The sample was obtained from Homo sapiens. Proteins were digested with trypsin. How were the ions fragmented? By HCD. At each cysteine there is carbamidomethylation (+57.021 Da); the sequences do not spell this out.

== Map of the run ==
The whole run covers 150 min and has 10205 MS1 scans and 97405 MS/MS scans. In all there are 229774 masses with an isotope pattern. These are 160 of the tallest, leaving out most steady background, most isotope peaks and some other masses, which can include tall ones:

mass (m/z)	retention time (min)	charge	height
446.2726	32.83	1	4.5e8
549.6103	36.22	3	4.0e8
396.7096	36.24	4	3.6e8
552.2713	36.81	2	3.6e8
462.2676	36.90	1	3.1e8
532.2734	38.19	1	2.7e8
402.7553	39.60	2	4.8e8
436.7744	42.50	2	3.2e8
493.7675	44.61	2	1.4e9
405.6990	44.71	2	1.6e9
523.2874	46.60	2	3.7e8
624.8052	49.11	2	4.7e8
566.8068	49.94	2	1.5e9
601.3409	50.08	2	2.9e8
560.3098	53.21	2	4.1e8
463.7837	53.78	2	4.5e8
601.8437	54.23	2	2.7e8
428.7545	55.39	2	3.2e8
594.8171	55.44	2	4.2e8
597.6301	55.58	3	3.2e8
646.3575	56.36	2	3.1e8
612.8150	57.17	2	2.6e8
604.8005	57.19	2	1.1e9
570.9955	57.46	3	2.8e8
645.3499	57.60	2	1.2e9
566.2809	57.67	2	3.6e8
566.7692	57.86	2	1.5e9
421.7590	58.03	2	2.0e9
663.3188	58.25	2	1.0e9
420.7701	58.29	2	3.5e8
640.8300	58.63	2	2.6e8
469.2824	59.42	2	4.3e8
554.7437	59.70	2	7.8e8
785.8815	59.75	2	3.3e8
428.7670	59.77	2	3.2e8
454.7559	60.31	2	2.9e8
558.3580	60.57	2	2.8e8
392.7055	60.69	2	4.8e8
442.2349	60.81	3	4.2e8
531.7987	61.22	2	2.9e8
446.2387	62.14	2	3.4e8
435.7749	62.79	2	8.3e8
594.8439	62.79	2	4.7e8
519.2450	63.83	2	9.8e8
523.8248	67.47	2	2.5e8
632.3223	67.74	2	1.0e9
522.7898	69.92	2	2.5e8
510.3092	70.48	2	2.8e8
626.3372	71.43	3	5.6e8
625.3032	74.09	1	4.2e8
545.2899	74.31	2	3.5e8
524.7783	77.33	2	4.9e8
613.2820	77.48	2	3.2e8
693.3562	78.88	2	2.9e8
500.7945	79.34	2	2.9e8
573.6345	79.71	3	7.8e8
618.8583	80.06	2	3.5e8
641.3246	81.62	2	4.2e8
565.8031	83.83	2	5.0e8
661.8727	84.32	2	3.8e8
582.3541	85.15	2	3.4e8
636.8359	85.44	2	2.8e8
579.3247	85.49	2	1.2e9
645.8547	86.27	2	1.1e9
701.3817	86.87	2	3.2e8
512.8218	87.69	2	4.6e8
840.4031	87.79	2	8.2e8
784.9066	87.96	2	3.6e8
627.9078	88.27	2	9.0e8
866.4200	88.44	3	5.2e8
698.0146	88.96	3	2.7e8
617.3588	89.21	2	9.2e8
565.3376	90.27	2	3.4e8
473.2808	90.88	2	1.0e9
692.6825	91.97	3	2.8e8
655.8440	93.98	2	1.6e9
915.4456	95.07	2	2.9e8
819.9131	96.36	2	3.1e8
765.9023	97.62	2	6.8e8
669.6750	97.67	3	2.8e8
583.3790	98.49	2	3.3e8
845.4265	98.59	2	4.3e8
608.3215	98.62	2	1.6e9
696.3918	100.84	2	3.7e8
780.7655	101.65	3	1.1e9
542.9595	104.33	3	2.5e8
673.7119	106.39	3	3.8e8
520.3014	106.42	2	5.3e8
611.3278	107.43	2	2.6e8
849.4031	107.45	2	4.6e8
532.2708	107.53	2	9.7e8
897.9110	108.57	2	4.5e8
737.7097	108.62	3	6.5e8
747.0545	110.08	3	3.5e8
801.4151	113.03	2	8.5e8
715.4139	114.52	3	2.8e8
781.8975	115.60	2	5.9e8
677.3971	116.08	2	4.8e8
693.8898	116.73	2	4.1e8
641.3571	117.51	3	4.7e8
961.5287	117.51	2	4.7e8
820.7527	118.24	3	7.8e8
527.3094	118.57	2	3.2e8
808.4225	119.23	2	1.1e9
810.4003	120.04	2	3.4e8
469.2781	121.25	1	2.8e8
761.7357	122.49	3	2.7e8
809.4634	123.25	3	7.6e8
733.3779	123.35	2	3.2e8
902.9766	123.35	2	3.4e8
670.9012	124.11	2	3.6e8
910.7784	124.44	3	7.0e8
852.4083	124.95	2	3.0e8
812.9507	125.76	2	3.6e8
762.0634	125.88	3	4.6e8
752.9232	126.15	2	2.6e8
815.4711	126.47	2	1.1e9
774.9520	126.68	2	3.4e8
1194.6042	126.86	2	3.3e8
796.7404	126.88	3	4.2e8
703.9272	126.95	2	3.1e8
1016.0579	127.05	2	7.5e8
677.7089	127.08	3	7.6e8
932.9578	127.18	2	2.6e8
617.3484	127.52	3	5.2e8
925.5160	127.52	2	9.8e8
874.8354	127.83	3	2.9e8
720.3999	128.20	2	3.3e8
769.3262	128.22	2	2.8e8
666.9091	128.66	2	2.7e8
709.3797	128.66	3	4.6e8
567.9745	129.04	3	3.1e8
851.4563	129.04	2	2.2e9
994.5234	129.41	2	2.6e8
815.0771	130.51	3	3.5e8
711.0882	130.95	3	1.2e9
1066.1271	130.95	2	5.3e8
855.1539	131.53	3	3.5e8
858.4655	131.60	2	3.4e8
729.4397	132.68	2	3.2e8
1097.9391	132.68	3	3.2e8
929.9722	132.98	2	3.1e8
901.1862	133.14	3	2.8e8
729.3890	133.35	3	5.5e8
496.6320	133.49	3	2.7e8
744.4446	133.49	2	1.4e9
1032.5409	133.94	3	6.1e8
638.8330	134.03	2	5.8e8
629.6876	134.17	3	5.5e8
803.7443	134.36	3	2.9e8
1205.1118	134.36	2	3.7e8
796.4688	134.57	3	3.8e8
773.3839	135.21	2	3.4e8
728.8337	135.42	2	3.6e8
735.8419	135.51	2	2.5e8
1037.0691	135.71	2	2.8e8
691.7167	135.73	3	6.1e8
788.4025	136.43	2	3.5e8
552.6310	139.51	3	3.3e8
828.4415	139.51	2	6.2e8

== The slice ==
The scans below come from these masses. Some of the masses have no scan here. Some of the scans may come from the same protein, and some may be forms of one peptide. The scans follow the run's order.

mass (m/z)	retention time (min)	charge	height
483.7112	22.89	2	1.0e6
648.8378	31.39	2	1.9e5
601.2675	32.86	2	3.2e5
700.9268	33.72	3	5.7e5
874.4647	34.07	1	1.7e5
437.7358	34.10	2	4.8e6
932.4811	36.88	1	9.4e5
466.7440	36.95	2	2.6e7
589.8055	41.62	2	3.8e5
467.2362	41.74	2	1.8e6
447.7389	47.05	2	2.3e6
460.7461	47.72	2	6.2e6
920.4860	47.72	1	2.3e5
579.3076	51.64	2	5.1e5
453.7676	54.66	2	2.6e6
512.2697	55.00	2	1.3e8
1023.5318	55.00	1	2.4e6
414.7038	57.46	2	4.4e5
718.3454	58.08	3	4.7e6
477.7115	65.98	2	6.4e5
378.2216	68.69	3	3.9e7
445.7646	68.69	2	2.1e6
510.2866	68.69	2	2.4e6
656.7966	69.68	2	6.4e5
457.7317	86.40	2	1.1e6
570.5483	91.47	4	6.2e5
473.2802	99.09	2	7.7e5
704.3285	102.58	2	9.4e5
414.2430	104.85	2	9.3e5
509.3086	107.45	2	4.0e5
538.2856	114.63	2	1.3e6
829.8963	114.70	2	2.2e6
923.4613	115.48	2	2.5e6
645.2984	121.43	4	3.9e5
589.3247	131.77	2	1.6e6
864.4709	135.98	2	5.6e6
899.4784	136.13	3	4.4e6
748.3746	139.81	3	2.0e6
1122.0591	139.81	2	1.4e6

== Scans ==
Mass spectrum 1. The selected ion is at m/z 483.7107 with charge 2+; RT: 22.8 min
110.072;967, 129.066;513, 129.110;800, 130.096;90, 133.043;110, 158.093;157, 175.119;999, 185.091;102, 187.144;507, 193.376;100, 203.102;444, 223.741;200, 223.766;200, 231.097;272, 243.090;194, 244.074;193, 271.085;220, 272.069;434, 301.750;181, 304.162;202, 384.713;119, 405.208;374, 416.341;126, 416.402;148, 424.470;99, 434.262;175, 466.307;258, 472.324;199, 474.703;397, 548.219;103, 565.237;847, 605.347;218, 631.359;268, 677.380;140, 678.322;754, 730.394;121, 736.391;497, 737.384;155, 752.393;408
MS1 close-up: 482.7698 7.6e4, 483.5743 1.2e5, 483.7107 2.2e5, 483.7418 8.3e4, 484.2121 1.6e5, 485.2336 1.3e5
Peak annotations:
y1	175.119
y2	304.162
y3	405.208
y4	565.237
y5	678.322
y1-NH3	158.093
y4-NH3	548.219
b2-H2O	271.085
b2-NH3	272.069
parent-H2O(2+)	474.703
immonium C(cam)	133.043
ID: QCICTER - 99%
Source protein: Oligodendrocyte-myelin glycoprotein (OMG, P23515)

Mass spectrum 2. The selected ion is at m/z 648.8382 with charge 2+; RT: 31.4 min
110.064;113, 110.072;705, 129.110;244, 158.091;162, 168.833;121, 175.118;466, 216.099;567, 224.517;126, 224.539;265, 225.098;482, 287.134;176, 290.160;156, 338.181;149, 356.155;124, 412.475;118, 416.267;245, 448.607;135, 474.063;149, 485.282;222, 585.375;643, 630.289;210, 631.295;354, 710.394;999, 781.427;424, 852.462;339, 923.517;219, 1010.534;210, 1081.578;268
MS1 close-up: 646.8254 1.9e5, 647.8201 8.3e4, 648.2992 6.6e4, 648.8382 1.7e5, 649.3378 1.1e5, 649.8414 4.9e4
Peak annotations:
y1	175.118
y5	485.282
y7	710.394
y8	781.427
y9	852.462
y10	923.517
y11	1010.534
y12	1081.578
b2	216.099
b3	287.134
y1-NH3	158.091
b4-H2O	356.155
ID: SQASAAAPQPAAAR - 99%
Source protein: Rabphilin-3A (RPH3A, Q9Y2J0)

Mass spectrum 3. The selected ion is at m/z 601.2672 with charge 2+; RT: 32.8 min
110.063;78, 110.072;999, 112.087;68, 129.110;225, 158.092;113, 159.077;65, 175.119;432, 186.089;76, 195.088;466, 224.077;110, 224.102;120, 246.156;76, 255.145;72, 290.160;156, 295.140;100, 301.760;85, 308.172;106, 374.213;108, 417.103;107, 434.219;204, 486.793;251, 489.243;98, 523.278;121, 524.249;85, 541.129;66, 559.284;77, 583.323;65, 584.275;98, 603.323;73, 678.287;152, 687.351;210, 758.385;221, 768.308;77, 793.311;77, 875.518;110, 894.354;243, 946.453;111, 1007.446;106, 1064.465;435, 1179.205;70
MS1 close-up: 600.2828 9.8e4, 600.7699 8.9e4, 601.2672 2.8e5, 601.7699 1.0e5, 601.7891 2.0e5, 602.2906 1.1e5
Peak annotations:
y1	175.119
y3	434.219
y5	678.287
y6	793.311
y7	894.354
y8	1007.446
y9	1064.465
b2	195.088
b3	308.172
b5	524.249
b7	768.308
y1-NH3	158.092
b3-H2O	290.160
immonium H	110.072
immonium R-NH3	112.087
ID: HGITDEDMQR - 99%
Source protein: Rabphilin-3A (RPH3A, Q9Y2J0)

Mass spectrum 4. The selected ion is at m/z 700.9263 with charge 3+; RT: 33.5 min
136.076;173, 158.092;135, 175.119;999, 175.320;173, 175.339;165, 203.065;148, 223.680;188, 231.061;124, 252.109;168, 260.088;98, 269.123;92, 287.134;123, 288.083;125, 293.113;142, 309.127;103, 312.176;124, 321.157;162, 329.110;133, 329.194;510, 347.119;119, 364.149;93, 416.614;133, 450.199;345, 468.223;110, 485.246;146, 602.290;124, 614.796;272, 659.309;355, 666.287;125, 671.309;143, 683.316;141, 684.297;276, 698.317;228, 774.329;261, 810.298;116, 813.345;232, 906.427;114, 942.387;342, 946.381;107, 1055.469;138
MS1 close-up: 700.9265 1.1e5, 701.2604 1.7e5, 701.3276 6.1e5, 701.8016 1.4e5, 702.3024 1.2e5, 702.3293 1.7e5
Peak annotations:
y1	175.119
y3	329.194
y6	602.290
y7	659.309
y8	774.329
y10	946.381
b2	252.109
b3	309.127
b8	810.298
y1-NH3	158.092
y7-H2O(2+)	321.157
DDG internal	288.083
ID: NHGVDDDGDDDGDDGGTDGPR - 90%
Source protein: SPARC-like protein 1 (SPARCL1, Q14515)

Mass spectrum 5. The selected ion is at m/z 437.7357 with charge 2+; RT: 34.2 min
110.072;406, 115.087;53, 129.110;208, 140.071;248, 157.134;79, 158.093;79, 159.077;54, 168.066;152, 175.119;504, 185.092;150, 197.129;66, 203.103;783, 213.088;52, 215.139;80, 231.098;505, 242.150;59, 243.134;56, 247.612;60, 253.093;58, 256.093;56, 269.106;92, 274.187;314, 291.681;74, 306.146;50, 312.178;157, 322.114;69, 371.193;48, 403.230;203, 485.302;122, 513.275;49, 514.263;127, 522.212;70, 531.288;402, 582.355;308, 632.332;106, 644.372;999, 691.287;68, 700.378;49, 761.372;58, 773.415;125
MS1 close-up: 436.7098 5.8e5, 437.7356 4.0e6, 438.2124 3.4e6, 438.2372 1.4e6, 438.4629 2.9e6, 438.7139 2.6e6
Peak annotations:
y1	175.119
y2	274.187
y3	403.230
y4	531.288
y5	644.372
y6	773.415
b2	231.098
y1-NH3	158.093
y4-H2O	513.275
y4-NH3	514.263
b2-H2O	213.088
a2	203.103
EL-CO internal	215.139
LQ internal	242.150
EL internal	243.134
ELQ internal	371.193
ID: TELQEVR - 95%
Source protein: Optic atrophy 3 protein (OPA3, Q9H6K4)

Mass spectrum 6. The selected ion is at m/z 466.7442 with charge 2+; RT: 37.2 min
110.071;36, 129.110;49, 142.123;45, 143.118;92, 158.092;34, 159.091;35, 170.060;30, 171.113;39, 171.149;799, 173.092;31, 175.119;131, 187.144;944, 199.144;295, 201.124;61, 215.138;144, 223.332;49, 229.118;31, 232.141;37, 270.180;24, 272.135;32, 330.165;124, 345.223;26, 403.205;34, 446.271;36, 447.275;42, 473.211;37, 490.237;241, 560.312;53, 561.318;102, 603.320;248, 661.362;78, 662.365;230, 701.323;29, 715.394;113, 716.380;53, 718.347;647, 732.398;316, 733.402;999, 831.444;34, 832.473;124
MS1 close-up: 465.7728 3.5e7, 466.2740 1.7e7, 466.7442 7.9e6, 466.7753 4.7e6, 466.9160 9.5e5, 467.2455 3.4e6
Peak annotations:
y1	175.119
y3	403.205
y4	490.237
y5	603.320
y6	718.347
b2	215.138
b3	330.165
y1-NH3	158.092
y2-NH3	272.135
y4-NH3	473.211
y6-NH3	701.323
a2	187.144
IS internal	201.124
LD internal	229.118
ID: TLDISNNR - 99%
Source protein: Oligodendrocyte-myelin glycoprotein (OMG, P23515)

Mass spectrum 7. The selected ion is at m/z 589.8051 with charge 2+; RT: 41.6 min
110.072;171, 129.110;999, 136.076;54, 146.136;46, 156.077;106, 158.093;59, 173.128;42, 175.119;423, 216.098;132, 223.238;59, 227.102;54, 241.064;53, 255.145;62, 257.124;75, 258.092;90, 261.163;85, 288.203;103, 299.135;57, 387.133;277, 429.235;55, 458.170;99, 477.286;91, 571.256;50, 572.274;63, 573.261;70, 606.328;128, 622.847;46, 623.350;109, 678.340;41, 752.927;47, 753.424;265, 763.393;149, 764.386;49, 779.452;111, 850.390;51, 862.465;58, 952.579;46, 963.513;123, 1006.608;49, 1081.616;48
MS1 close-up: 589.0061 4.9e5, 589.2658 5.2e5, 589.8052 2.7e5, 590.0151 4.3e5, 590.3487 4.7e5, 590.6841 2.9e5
Peak annotations:
y1	175.119
y2	288.203
y7	763.393
y8	862.465
y9	963.513
b2	216.098
y1-NH3	158.093
b3-H2O	299.135
ID: SQTVSTASELR - 99%
Source protein: Syndetin (VPS50, Q96JG6)

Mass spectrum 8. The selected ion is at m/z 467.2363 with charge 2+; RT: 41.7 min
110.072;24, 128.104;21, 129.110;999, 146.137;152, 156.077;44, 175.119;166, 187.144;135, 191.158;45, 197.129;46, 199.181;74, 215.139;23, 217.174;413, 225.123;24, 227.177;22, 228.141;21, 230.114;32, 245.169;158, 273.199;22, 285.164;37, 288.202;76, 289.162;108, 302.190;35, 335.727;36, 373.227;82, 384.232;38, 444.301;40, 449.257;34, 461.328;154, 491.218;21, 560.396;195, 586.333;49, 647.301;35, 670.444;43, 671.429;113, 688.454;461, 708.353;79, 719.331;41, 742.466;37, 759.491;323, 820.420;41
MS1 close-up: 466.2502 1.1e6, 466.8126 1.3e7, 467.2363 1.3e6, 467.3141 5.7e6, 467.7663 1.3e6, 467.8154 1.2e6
Relative to scan 6, this peptide measures about 0.98 Da heavier. Recurring here: scan 6's b2 and y1. Moved by the same mass: scan 6's y4 to 491.218, y6 to 719.331.
Peak annotations:
y1	175.119
y2	289.162
y4	491.218
y6	719.331
b2	215.139
b2-H2O	197.129
a2	187.144
ID: TLDISN(deam)NR - 50%; alternatively TLDISNN(deam)R - 5%
Same sequence; the site is what is uncertain.
Source protein: Oligodendrocyte-myelin glycoprotein (OMG, P23515), if the peptide is right

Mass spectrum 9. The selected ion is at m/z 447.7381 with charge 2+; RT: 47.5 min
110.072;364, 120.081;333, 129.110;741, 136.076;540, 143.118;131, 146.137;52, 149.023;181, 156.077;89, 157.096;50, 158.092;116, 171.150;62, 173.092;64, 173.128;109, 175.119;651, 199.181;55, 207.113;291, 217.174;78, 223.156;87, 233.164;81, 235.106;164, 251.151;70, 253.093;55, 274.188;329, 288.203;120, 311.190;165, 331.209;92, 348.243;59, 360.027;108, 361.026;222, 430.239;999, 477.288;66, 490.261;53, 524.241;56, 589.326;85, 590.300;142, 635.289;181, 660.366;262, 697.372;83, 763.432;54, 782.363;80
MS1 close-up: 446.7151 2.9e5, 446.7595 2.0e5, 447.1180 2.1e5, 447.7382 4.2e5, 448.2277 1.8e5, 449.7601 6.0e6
Peak annotations:
y1	175.119
y2	274.188
y4	490.261
y5	589.326
y6	660.366
b2	235.106
y1-NH3	158.092
a2	207.113
immonium Y	136.076
ID: AYAVTDVR - 99%
Source protein: Calpain-5 (CAPN5, O15484)

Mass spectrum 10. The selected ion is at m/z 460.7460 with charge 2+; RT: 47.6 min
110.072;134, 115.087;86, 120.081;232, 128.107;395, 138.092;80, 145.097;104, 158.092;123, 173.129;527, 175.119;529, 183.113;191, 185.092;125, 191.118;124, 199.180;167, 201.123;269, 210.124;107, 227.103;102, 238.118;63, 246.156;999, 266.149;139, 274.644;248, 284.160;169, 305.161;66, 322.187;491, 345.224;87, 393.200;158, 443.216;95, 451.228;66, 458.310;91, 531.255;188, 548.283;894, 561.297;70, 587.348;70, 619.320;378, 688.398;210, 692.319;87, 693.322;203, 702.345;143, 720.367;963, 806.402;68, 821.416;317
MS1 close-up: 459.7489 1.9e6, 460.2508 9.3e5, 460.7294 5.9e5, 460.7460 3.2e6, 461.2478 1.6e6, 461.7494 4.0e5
Peak annotations:
y1	175.119
y2	322.187
y3	451.228
y4	548.283
y4(2+)	274.644
y5	619.320
y6	720.367
y7	821.416
b2	201.123
y1-NH3	158.092
y2-NH3	305.161
y4-NH3	531.255
b2-H2O	183.113
b3-H2O	284.160
a2	173.129
PE internal	227.103
immonium F	120.081
ID: VTTAPEFR - 99%
Source protein: Cytochrome b-c1 complex subunit 2, mitochondrial (UQCRC2, P22695)

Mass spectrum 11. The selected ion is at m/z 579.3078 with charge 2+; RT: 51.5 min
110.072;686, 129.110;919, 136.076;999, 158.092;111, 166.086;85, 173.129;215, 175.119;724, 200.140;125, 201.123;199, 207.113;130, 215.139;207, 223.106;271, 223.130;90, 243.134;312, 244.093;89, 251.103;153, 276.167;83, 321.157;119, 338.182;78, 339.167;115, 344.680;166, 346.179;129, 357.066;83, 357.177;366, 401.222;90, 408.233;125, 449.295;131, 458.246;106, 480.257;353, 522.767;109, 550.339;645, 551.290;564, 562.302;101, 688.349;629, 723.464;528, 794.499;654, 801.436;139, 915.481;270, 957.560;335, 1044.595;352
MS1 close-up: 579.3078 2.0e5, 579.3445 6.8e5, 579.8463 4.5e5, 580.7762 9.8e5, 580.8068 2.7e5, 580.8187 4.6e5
Peak annotations:
y1	175.119
y2	338.182
y4	480.257
y5	551.290
y6	688.349
y6(2+)	344.680
y7	801.436
y7(2+)	401.222
y8	915.481
y8(2+)	458.246
y9(2+)	522.767
b2	243.134
b3	357.177
y1-NH3	158.092
y2-NH3	321.157
b3-H2O	339.167
a2	215.139
EN internal	244.093
immonium H	110.072
immonium Y	136.076
ID: IENLHAAAYR - 99%
Source protein: Cytochrome b-c1 complex subunit 2, mitochondrial (UQCRC2, P22695)

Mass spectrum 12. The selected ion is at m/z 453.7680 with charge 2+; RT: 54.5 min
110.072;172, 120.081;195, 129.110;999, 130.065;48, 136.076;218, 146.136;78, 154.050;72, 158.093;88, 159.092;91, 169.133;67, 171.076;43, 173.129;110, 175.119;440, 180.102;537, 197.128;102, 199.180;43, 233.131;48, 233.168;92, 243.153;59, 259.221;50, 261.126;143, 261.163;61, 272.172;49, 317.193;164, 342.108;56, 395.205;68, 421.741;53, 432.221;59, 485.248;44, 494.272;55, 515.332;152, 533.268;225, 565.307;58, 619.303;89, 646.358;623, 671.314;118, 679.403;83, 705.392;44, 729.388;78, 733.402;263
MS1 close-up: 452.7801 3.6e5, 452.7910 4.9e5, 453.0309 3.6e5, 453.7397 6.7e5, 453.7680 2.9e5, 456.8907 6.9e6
Peak annotations: nothing assigned
ID: unidentified

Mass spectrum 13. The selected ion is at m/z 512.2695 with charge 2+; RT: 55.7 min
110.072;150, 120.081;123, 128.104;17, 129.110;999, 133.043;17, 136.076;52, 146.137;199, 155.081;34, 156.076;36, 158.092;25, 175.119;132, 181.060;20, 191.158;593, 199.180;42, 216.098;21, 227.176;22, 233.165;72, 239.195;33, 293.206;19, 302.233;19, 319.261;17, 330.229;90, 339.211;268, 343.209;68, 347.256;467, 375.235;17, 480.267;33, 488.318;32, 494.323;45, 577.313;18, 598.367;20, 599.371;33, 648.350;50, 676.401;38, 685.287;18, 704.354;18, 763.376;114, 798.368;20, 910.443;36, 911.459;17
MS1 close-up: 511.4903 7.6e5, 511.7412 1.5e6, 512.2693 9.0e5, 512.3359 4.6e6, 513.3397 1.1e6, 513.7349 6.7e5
Peak annotations:
y1	175.119
y3	375.235
y4	488.318
y5	648.350
y1-NH3	158.092
immonium F	120.081
immonium C(cam)	133.043
ID: DFLCISLR - 90%
Source protein: F-box only protein 38 (FBXO38, Q6PIJ6)

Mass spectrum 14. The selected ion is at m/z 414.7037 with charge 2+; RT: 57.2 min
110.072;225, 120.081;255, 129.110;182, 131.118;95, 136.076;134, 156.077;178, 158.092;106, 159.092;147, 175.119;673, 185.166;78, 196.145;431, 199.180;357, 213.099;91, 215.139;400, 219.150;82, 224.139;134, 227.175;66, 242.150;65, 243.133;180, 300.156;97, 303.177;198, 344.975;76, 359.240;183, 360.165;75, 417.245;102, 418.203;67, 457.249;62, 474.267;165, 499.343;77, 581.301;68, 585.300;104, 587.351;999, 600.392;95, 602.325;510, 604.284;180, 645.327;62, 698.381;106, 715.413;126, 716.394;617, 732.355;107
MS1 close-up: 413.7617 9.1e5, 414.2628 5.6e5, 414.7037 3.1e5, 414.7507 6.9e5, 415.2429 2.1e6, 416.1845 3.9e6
Peak annotations:
y1	175.119
y3	303.177
y4	418.203
y5	604.284
y1-NH3	158.092
immonium W	159.092
ID: (pyro)-QLWDGAR - 80%
Source protein: Neuroplastin (NPTN, Q9Y639) (or a close relative), if the peptide is right

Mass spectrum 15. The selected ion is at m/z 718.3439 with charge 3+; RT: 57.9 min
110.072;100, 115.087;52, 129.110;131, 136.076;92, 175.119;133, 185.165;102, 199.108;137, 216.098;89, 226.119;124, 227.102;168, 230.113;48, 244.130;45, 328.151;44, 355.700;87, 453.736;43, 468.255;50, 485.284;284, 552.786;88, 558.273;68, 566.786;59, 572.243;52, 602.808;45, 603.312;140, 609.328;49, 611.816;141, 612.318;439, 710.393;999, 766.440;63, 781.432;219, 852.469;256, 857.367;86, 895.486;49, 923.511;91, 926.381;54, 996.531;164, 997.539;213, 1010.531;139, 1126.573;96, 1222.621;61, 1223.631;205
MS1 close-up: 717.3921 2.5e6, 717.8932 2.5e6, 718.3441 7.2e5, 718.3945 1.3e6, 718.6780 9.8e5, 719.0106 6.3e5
Compared with scan 2, the neutral mass is about 856.35 Da heavier. Recurring here: scan 2's y1, y5, y7, y8, y9, y10 and y11.
Peak annotations:
y1	175.119
y5	485.284
y7	710.393
y7(2+)	355.700
y8	781.432
y9	852.469
y10	923.511
y11	1010.531
b4(2+)	227.102
b8	857.367
b11(2+)	572.243
y5-NH3	468.255
y10-NH3(2+)	453.736
b9-H2O	926.381
SQ internal	216.098
PQ internal	226.119
ASA internal	230.113
immonium H	110.072
immonium Y	136.076
ID: MSHPSGPYSQASAAAPQPAAAR - 90%
Source protein: Rabphilin-3A (RPH3A, Q9Y2J0)

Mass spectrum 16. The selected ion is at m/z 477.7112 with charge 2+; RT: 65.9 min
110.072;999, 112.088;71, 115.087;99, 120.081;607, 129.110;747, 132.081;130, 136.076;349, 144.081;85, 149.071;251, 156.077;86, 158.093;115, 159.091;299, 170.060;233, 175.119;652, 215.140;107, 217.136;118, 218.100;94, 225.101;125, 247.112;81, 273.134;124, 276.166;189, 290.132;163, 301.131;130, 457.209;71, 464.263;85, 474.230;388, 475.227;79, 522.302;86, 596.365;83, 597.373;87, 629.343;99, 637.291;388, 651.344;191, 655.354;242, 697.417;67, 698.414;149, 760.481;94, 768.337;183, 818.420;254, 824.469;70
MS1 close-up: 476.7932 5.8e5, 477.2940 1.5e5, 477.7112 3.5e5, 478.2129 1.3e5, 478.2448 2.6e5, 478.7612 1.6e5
Peak annotations:
y1	175.119
y4	474.230
y5	637.291
y6	768.337
y1-NH3	158.093
y4-NH3	457.209
a2	290.132
immonium R-NH3	112.088
immonium Y	136.076
immonium W	159.091
ID: WMYPSDR - 98%
Source protein: Rabphilin-3A (RPH3A, Q9Y2J0)

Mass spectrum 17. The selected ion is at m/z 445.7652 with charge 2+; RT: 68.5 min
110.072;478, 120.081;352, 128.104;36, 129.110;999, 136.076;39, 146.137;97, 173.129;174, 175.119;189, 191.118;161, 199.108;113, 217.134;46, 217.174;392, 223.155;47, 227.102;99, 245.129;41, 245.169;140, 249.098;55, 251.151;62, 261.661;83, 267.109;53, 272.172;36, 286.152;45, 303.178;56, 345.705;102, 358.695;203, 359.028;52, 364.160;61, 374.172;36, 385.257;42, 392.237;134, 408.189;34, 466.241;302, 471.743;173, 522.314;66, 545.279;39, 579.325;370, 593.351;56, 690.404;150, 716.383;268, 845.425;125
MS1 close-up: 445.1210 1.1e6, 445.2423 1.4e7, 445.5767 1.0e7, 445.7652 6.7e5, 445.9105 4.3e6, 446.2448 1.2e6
Peak annotations:
y1	175.119
y2	272.172
y3	385.257
y4	522.314
y4(2+)	261.661
y5	593.351
y6	690.404
y6(2+)	345.705
a2	173.129
immonium H	110.072
ID: SLPAHLPR - 99%
Source protein: Oligodendrocyte-myelin glycoprotein (OMG, P23515)

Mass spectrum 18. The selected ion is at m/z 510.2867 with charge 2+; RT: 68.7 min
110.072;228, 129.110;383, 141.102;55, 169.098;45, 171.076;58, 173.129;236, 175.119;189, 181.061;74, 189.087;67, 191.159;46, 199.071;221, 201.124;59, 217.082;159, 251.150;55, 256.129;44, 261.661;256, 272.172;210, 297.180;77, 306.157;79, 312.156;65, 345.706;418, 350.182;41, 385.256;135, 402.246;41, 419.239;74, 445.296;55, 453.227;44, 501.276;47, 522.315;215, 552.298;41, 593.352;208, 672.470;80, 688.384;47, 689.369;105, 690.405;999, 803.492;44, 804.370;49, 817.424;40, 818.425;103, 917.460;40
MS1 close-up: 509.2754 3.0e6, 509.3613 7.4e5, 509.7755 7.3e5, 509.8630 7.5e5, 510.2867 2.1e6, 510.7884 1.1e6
Compared with scan 17, this peptide measures about 129.04 Da heavier. The two peak together, so the shorter may have broken off the longer in the ion source. The peaks in common include that scan's y1, y2, y3, y4, y4(2+), y5, y6 and y6(2+).
Peak annotations:
y1	175.119
y2	272.172
y3	385.256
y4	522.315
y4(2+)	261.661
y5	593.352
y5(2+)	297.180
y6	690.405
y6(2+)	345.706
y7	803.492
y7(2+)	402.246
b2	217.082
b2-H2O	199.071
b3-H2O	312.156
a2	189.087
parent-H2O(2+)	501.276
PA-CO internal	141.102
PA internal	169.098
SL-CO internal	173.129
SL internal	201.124
HL internal	251.150
PAH internal	306.157
LPAH internal	419.239
immonium H	110.072
ID: ESLPAHLPR - 99%
Source protein: Oligodendrocyte-myelin glycoprotein (OMG, P23515)

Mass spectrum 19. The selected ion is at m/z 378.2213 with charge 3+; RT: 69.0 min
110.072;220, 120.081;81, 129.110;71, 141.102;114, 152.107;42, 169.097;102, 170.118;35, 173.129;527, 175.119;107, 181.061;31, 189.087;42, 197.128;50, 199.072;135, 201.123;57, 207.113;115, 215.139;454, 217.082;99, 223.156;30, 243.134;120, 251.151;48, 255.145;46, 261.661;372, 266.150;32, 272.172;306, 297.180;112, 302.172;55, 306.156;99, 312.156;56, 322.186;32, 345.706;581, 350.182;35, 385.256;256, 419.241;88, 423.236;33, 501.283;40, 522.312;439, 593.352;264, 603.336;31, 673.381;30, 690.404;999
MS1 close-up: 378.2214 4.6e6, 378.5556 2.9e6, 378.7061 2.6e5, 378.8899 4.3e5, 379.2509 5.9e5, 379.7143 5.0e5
Compared with scan 18, the neutral mass is about 113.08 Da heavier. The two peak together, so the shorter may have broken off the longer in the ion source. The peaks in common include that scan's y2, y3, y4, y4(2+), y5, y5(2+), y6 and y6(2+).
Peak annotations:
y1	175.119
y2	272.172
y3	385.256
y4	522.312
y4(2+)	261.661
y5	593.352
y5(2+)	297.180
y6	690.404
y6(2+)	345.706
b2	243.134
y2-NH3	255.145
y6-NH3	673.381
y9-H2O(2+)	501.283
b3-H2O	312.156
a2	215.139
a3	302.172
PA-CO internal	141.102
PA internal	169.097
SL-CO internal	173.129
ES-CO internal	189.087
ES-H2O internal	199.072
SL internal	201.123
ES internal	217.082
HL-CO internal	223.156
HL internal	251.151
PAH internal	306.156
AHL internal	322.186
LPAH internal	419.241
immonium H	110.072
ID: LESLPAHLPR - 99%
Source protein: Oligodendrocyte-myelin glycoprotein (OMG, P23515)

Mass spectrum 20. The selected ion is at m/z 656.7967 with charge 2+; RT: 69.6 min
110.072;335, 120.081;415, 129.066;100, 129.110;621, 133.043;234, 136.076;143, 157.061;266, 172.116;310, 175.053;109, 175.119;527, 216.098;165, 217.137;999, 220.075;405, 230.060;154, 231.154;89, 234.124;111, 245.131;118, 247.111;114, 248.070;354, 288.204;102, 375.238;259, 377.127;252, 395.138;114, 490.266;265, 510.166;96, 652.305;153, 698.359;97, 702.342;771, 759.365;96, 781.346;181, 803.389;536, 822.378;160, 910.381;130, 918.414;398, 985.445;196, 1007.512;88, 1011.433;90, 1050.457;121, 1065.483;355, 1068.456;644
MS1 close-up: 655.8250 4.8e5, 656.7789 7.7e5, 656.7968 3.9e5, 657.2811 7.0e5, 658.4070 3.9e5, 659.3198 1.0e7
Peak annotations:
y1	175.119
y5	652.305
y6	781.346
y7	910.381
y8	1011.433
y9	1068.456
b2	245.131
y9-H2O	1050.457
a2	217.137
immonium F	120.081
ID: MIGTEETNFDR - 99%
Source protein: Syndetin (VPS50, Q96JG6)

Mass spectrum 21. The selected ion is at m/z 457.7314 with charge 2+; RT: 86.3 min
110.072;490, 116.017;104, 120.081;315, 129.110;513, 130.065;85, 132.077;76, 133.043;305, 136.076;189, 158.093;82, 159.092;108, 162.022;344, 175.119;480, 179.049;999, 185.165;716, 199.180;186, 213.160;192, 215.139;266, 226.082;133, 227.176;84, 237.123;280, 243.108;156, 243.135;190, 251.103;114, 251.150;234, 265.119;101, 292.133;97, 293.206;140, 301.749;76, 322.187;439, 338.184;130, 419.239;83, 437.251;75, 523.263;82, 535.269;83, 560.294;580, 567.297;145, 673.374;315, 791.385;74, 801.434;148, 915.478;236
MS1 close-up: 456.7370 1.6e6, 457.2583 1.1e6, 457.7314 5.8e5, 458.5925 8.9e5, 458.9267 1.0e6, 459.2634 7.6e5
Peak annotations:
y1	179.049
y2	292.133
b2	251.150
b3	338.184
b4	437.251
b4-H2O	419.239
immonium H	110.072
immonium C(cam)	133.043
immonium W	159.092
ID: LHSVWLC - 98%
Source protein: Rabphilin-3A (RPH3A, Q9Y2J0)

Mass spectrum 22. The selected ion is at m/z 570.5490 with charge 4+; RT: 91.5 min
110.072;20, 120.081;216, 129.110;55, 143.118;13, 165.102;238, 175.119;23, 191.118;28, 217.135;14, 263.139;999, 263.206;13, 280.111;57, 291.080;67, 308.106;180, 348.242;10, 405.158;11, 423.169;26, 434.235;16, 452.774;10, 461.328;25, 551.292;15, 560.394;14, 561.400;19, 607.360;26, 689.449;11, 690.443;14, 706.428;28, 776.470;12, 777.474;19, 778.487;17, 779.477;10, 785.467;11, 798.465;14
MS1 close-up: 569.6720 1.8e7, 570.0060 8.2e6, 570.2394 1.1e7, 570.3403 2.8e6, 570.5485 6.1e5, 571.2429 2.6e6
Peak annotations:
y1	175.119
y5	551.292
a2	143.118
immonium H	110.072
immonium F	120.081
ID: VAFQNPQTHVIENLHAAAYR - 35%
Source protein: Cytochrome b-c1 complex subunit 2, mitochondrial (UQCRC2, P22695), if the peptide is right

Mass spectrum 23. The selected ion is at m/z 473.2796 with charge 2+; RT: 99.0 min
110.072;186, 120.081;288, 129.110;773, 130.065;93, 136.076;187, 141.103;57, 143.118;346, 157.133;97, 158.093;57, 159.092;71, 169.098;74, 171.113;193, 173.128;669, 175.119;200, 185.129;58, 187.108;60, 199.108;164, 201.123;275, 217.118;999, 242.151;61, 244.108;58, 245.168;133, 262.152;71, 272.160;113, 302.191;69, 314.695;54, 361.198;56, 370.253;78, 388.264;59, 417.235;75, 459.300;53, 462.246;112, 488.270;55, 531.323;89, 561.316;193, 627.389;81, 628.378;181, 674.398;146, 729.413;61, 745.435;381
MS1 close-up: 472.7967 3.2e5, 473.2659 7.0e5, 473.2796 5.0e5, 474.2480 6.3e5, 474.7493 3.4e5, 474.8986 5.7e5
Peak annotations:
y1	175.119
y2	361.198
y3	462.246
y4	561.316
y5	674.398
y6	745.435
b2	201.123
b3	272.160
y1-NH3	158.093
a2	173.128
immonium W	159.092
ID: SLALVTWR - 99%
Source protein: Cullin-1 (CUL1, Q13616)

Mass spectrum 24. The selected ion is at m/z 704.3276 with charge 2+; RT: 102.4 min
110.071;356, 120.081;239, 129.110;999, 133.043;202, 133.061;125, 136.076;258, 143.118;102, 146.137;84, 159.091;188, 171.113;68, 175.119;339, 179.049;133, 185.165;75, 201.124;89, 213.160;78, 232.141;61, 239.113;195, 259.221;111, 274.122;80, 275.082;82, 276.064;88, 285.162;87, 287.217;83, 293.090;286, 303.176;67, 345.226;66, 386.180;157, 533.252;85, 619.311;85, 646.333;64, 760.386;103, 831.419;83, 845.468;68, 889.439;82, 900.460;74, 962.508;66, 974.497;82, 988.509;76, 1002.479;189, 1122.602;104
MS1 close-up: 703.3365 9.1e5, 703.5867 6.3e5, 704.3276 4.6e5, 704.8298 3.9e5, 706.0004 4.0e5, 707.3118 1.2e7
Peak annotations:
y1	133.061
y2	293.090
b2	239.113
b3	386.180
b4	533.252
b5	646.333
b6	760.386
b7	831.419
b9	1002.479
y2-H2O	275.082
y2-NH3	276.064
immonium H	110.071
immonium F	120.081
immonium C(cam)	133.043
ID: THFFLNAGNLCN - 99%
Source protein: Sorting and assembly machinery component 50 homolog (SAMM50, Q9Y512)

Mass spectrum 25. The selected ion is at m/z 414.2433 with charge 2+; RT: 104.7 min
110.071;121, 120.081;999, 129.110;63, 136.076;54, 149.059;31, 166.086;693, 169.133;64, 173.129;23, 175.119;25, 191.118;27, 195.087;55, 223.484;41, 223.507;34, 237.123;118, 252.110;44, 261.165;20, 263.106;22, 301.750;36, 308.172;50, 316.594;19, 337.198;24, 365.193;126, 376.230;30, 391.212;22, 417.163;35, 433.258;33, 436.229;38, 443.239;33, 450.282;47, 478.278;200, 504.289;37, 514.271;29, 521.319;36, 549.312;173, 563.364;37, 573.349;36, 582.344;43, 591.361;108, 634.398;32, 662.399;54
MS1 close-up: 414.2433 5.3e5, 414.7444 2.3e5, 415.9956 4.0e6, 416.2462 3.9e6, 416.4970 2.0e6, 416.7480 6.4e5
Peak annotations:
y1	166.086
y2	237.123
b3	308.172
b4	365.193
b5	478.278
b6	591.361
b7	662.399
b6-H2O	573.349
a4	337.198
a5	450.282
a6	563.364
GH internal	195.087
GHG internal	252.110
immonium H	110.071
immonium F	120.081
ID: LGHGLLAF - 98%
Source protein: Calpain-5 (CAPN5, O15484)

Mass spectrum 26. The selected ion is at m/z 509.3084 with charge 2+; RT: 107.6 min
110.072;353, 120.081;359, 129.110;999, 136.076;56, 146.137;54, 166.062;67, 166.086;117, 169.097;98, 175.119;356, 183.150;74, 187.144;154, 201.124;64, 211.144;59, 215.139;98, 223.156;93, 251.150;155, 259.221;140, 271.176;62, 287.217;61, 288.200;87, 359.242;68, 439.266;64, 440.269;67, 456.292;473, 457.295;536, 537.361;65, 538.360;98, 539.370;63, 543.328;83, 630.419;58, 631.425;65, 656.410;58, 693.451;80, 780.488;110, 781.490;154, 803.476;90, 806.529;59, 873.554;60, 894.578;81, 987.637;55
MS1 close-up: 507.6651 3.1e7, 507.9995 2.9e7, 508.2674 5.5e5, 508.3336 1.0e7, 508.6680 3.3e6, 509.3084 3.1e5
Peak annotations:
y1	175.119
y5	543.328
y6	656.410
y7	803.476
b2	215.139
a2	187.144
immonium F	120.081
ID: TLFITGLPR - 60%
Source protein: Mechanosensitive cation channel TMEM63A (TMEM63A, O94886), if the peptide is right

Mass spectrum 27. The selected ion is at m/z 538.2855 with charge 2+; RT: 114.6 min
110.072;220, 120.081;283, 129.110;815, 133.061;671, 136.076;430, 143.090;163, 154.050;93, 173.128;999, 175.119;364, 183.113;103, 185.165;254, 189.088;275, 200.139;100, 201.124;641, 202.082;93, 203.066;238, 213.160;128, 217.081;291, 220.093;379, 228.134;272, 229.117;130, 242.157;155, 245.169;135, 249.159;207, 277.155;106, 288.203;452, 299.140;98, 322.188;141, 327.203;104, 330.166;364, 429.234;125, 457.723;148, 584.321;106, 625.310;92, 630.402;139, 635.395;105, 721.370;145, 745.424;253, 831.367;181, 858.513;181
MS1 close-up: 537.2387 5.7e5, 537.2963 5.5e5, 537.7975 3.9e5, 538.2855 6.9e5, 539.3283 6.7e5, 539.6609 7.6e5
Peak annotations:
y1	133.061
y2	220.093
b2	201.124
b3	330.166
b4	429.234
y2-H2O	202.082
y2-NH3	203.066
b2-H2O	183.113
a2	173.128
VLN internal	327.203
ID: SLEVLNLSSN - 99%
Source protein: Oligodendrocyte-myelin glycoprotein (OMG, P23515)

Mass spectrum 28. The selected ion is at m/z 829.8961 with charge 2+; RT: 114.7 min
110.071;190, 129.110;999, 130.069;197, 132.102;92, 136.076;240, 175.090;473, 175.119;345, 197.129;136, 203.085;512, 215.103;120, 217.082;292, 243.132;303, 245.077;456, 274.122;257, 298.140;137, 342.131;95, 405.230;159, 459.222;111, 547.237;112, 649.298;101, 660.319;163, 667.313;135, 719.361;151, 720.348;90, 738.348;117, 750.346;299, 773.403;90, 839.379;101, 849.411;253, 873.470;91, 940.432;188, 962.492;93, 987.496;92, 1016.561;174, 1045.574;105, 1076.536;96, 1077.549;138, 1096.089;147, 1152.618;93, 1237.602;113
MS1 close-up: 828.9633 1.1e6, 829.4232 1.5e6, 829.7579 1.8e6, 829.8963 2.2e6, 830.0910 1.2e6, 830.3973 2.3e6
Peak annotations:
y1	132.102
y6	719.361
b2	203.085
b3	274.122
b9	839.379
b10	940.432
y2-H2O	243.132
y14-NH3(2+)	720.348
a2	175.090
PFVD internal	459.222
immonium H	110.071
ID: MAASGNLGHTPFVDEL - 80%
Source protein: Cytochrome b-c1 complex subunit 2, mitochondrial (UQCRC2, P22695), if the peptide is right

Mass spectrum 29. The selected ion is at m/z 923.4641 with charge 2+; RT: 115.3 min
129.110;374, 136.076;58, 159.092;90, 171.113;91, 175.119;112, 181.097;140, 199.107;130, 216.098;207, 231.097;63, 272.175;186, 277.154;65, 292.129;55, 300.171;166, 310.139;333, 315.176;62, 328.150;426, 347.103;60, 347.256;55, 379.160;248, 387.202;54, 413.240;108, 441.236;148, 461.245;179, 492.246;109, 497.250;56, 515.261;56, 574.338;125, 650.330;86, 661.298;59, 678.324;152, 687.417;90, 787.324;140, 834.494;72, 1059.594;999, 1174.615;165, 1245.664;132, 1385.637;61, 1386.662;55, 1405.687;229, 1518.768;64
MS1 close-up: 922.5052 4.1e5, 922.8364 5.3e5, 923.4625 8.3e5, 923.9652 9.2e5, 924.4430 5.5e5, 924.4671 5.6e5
Peak annotations:
y1	175.119
y5	461.245
y6	574.338
y7	687.417
y8	834.494
y10	1059.594
y11	1174.615
y12	1245.664
y13	1405.687
y14	1518.768
b2	199.107
b3	328.150
b4	441.236
b7	787.324
y4-NH3	387.202
b2-H2O	181.097
b3-H2O	310.139
a2	171.113
a4	413.240
TE internal	231.097
CAD internal	347.103
ID: PTEICADPQFIIGGATR - 99%
Source protein: Calpain-2 catalytic subunit (CAPN2, P17655)

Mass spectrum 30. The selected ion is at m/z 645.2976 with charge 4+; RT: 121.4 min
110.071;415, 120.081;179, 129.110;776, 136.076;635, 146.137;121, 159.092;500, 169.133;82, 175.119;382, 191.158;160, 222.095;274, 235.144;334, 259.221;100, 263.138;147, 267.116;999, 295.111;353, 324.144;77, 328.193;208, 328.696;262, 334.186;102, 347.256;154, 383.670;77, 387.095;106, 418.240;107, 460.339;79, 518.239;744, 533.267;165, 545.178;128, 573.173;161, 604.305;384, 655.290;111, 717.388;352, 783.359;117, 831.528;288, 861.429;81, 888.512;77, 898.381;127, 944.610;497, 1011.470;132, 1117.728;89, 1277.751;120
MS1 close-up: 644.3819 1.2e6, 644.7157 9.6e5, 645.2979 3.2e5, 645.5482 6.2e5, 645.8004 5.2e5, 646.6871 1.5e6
Peak annotations:
y1	175.119
y4	518.239
y5	655.290
y6	783.359
y7	898.381
y8	1011.470
b2	295.111
y6-NH3(2+)	383.670
a2	267.116
YV-CO internal	235.144
YV internal	263.138
HW internal	324.144
PVH internal	334.186
immonium H	110.071
immonium F	120.081
immonium Y	136.076
immonium W	159.092
ID: MYVYPVHWQFSELDQHPMDR - 90%
Source protein: SPARC-like protein 1 (SPARCL1, Q14515)

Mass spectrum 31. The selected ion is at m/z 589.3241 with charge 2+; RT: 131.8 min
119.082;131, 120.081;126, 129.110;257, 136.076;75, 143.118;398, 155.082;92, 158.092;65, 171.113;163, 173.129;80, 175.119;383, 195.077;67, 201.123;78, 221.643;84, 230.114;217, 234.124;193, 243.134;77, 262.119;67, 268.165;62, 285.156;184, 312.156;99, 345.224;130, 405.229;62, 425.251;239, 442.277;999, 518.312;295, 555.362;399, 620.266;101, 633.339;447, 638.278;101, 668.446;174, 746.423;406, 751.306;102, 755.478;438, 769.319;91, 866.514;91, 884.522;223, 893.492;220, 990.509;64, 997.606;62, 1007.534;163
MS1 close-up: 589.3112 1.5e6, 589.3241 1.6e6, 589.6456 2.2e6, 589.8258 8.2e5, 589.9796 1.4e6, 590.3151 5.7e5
Peak annotations:
y1	175.119
y3	405.229
y4	518.312
y5	633.339
y6	746.423
y7	893.492
y8	1007.534
b2	171.113
b3	285.156
y1-NH3	158.092
y8-NH3	990.509
a2	143.118
immonium F	120.081
ID: GLNFIDLMVR - 99%
Source protein: Synaptic vesicle membrane protein VAT-1 homolog-like (VAT1L, Q9HCJ6)

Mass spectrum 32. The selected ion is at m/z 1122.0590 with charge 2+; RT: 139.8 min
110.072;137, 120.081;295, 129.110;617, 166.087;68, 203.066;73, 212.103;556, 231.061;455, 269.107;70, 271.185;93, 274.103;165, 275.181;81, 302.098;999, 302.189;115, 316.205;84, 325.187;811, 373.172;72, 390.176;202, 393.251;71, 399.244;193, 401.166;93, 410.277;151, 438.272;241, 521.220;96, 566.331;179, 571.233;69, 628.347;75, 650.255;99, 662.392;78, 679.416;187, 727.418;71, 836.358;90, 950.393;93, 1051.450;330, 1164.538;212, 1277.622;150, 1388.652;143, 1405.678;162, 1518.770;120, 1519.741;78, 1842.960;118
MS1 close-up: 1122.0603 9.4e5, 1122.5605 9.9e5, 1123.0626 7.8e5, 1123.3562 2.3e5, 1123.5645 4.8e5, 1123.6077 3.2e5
Peak annotations:
y3	390.176
y4	521.220
y5	650.255
y7	836.358
y8	950.393
y9	1051.450
y10	1164.538
y11	1277.622
y12	1405.678
y13	1518.770
y16	1842.960
b2	231.061
b3	302.098
b4	401.166
y12-NH3	1388.652
a2	203.066
a3	274.103
a4	373.172
PN internal	212.103
MH internal	269.107
PNL internal	325.187
PNLI internal	438.272
PNLIQ internal	566.331
PNLIQL internal	679.416
immonium H	110.072
ID: DDAVPNLIQLITNSVEMHAY - 99%
Source protein: AP-1 complex subunit gamma-1 (AP1G1, O43747)

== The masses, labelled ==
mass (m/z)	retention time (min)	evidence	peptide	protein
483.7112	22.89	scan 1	QCICTER	OMG
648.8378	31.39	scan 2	SQASAAAPQPAAAR	RPH3A
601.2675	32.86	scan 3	HGITDEDMQR	RPH3A
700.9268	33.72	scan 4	NHGVDDDGDDDGDDGGTDGPR	SPARCL1
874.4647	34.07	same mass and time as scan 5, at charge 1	TELQEVR	OPA3
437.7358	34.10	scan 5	TELQEVR	OPA3
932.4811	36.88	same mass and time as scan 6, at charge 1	TLDISNNR	OMG
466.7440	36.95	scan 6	TLDISNNR	OMG
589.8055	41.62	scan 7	SQTVSTASELR	VPS50
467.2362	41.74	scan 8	TLDISN(deam)NR (uncertain)	OMG, if the peptide is right
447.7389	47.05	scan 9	AYAVTDVR	CAPN5
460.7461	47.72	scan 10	VTTAPEFR	UQCRC2
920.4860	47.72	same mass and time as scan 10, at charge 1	VTTAPEFR	UQCRC2
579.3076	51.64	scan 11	IENLHAAAYR	UQCRC2
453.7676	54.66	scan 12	unknown	-
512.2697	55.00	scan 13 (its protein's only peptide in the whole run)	DFLCISLR	FBXO38 (rests on one peptide)
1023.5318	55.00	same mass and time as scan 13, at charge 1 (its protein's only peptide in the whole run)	DFLCISLR	FBXO38 (rests on one peptide)
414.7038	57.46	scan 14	(pyro)-QLWDGAR (uncertain)	NPTN (or a close relative), if the peptide is right
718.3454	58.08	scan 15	MSHPSGPYSQASAAAPQPAAAR	RPH3A
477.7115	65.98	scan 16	WMYPSDR	RPH3A
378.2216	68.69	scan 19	LESLPAHLPR	OMG
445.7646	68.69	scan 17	SLPAHLPR	OMG
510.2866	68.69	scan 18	ESLPAHLPR	OMG
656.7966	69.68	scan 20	MIGTEETNFDR	VPS50
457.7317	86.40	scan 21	LHSVWLC	RPH3A
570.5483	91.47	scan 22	VAFQNPQTHVIENLHAAAYR (only a guess)	UQCRC2, if the peptide is right
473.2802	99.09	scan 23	SLALVTWR	CUL1
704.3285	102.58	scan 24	THFFLNAGNLCN	SAMM50
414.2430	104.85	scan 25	LGHGLLAF	CAPN5
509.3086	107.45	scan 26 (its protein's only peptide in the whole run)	TLFITGLPR (uncertain)	TMEM63A, if the peptide is right (rests on one peptide)
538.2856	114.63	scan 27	SLEVLNLSSN	OMG
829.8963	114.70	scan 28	MAASGNLGHTPFVDEL (uncertain)	UQCRC2, if the peptide is right
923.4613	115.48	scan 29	PTEICADPQFIIGGATR	CAPN2
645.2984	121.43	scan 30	MYVYPVHWQFSELDQHPMDR	SPARCL1
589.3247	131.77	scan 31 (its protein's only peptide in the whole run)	GLNFIDLMVR	VAT1L (rests on one peptide)
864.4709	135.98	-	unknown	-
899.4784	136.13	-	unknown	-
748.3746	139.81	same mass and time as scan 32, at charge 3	DDAVPNLIQLITNSVEMHAY	AP1G1
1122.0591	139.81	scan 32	DDAVPNLIQLITNSVEMHAY	AP1G1

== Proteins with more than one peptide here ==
- Scans 1, 6, 17, 18, 19 and 27: 6 peptides of Oligodendrocyte-myelin glycoprotein (OMG, P23515). These scans cover residues 29-35, 82-99 and 147-156 of its 440 residues. Scan 8 may belong here too.
- Scans 2, 3, 15, 16 and 21: 5 peptides of Rabphilin-3A (RPH3A, Q9Y2J0). These scans cover residues 13-19, 134-140, 349-370 and 466-475 of its 694 residues.
- Scans 4 and 30: 2 peptides of SPARC-like protein 1 (SPARCL1, Q14515). These scans cover residues 334-354 and 587-606 of its 664 residues.
- Scans 7 and 20: 2 peptides of Syndetin (VPS50, Q96JG6). These scans cover residues 363-373 and 767-777 of its 964 residues.
- Scans 9 and 25: 2 peptides of Calpain-5 (CAPN5, O15484). These scans cover residues 253-260 and 264-271 of its 640 residues.
- Scans 10 and 11: 2 peptides of Cytochrome b-c1 complex subunit 2, mitochondrial (UQCRC2, P22695). These scans cover residues 140-147 and 174-183 of its 453 residues. Scans 22 and 28 may belong here too.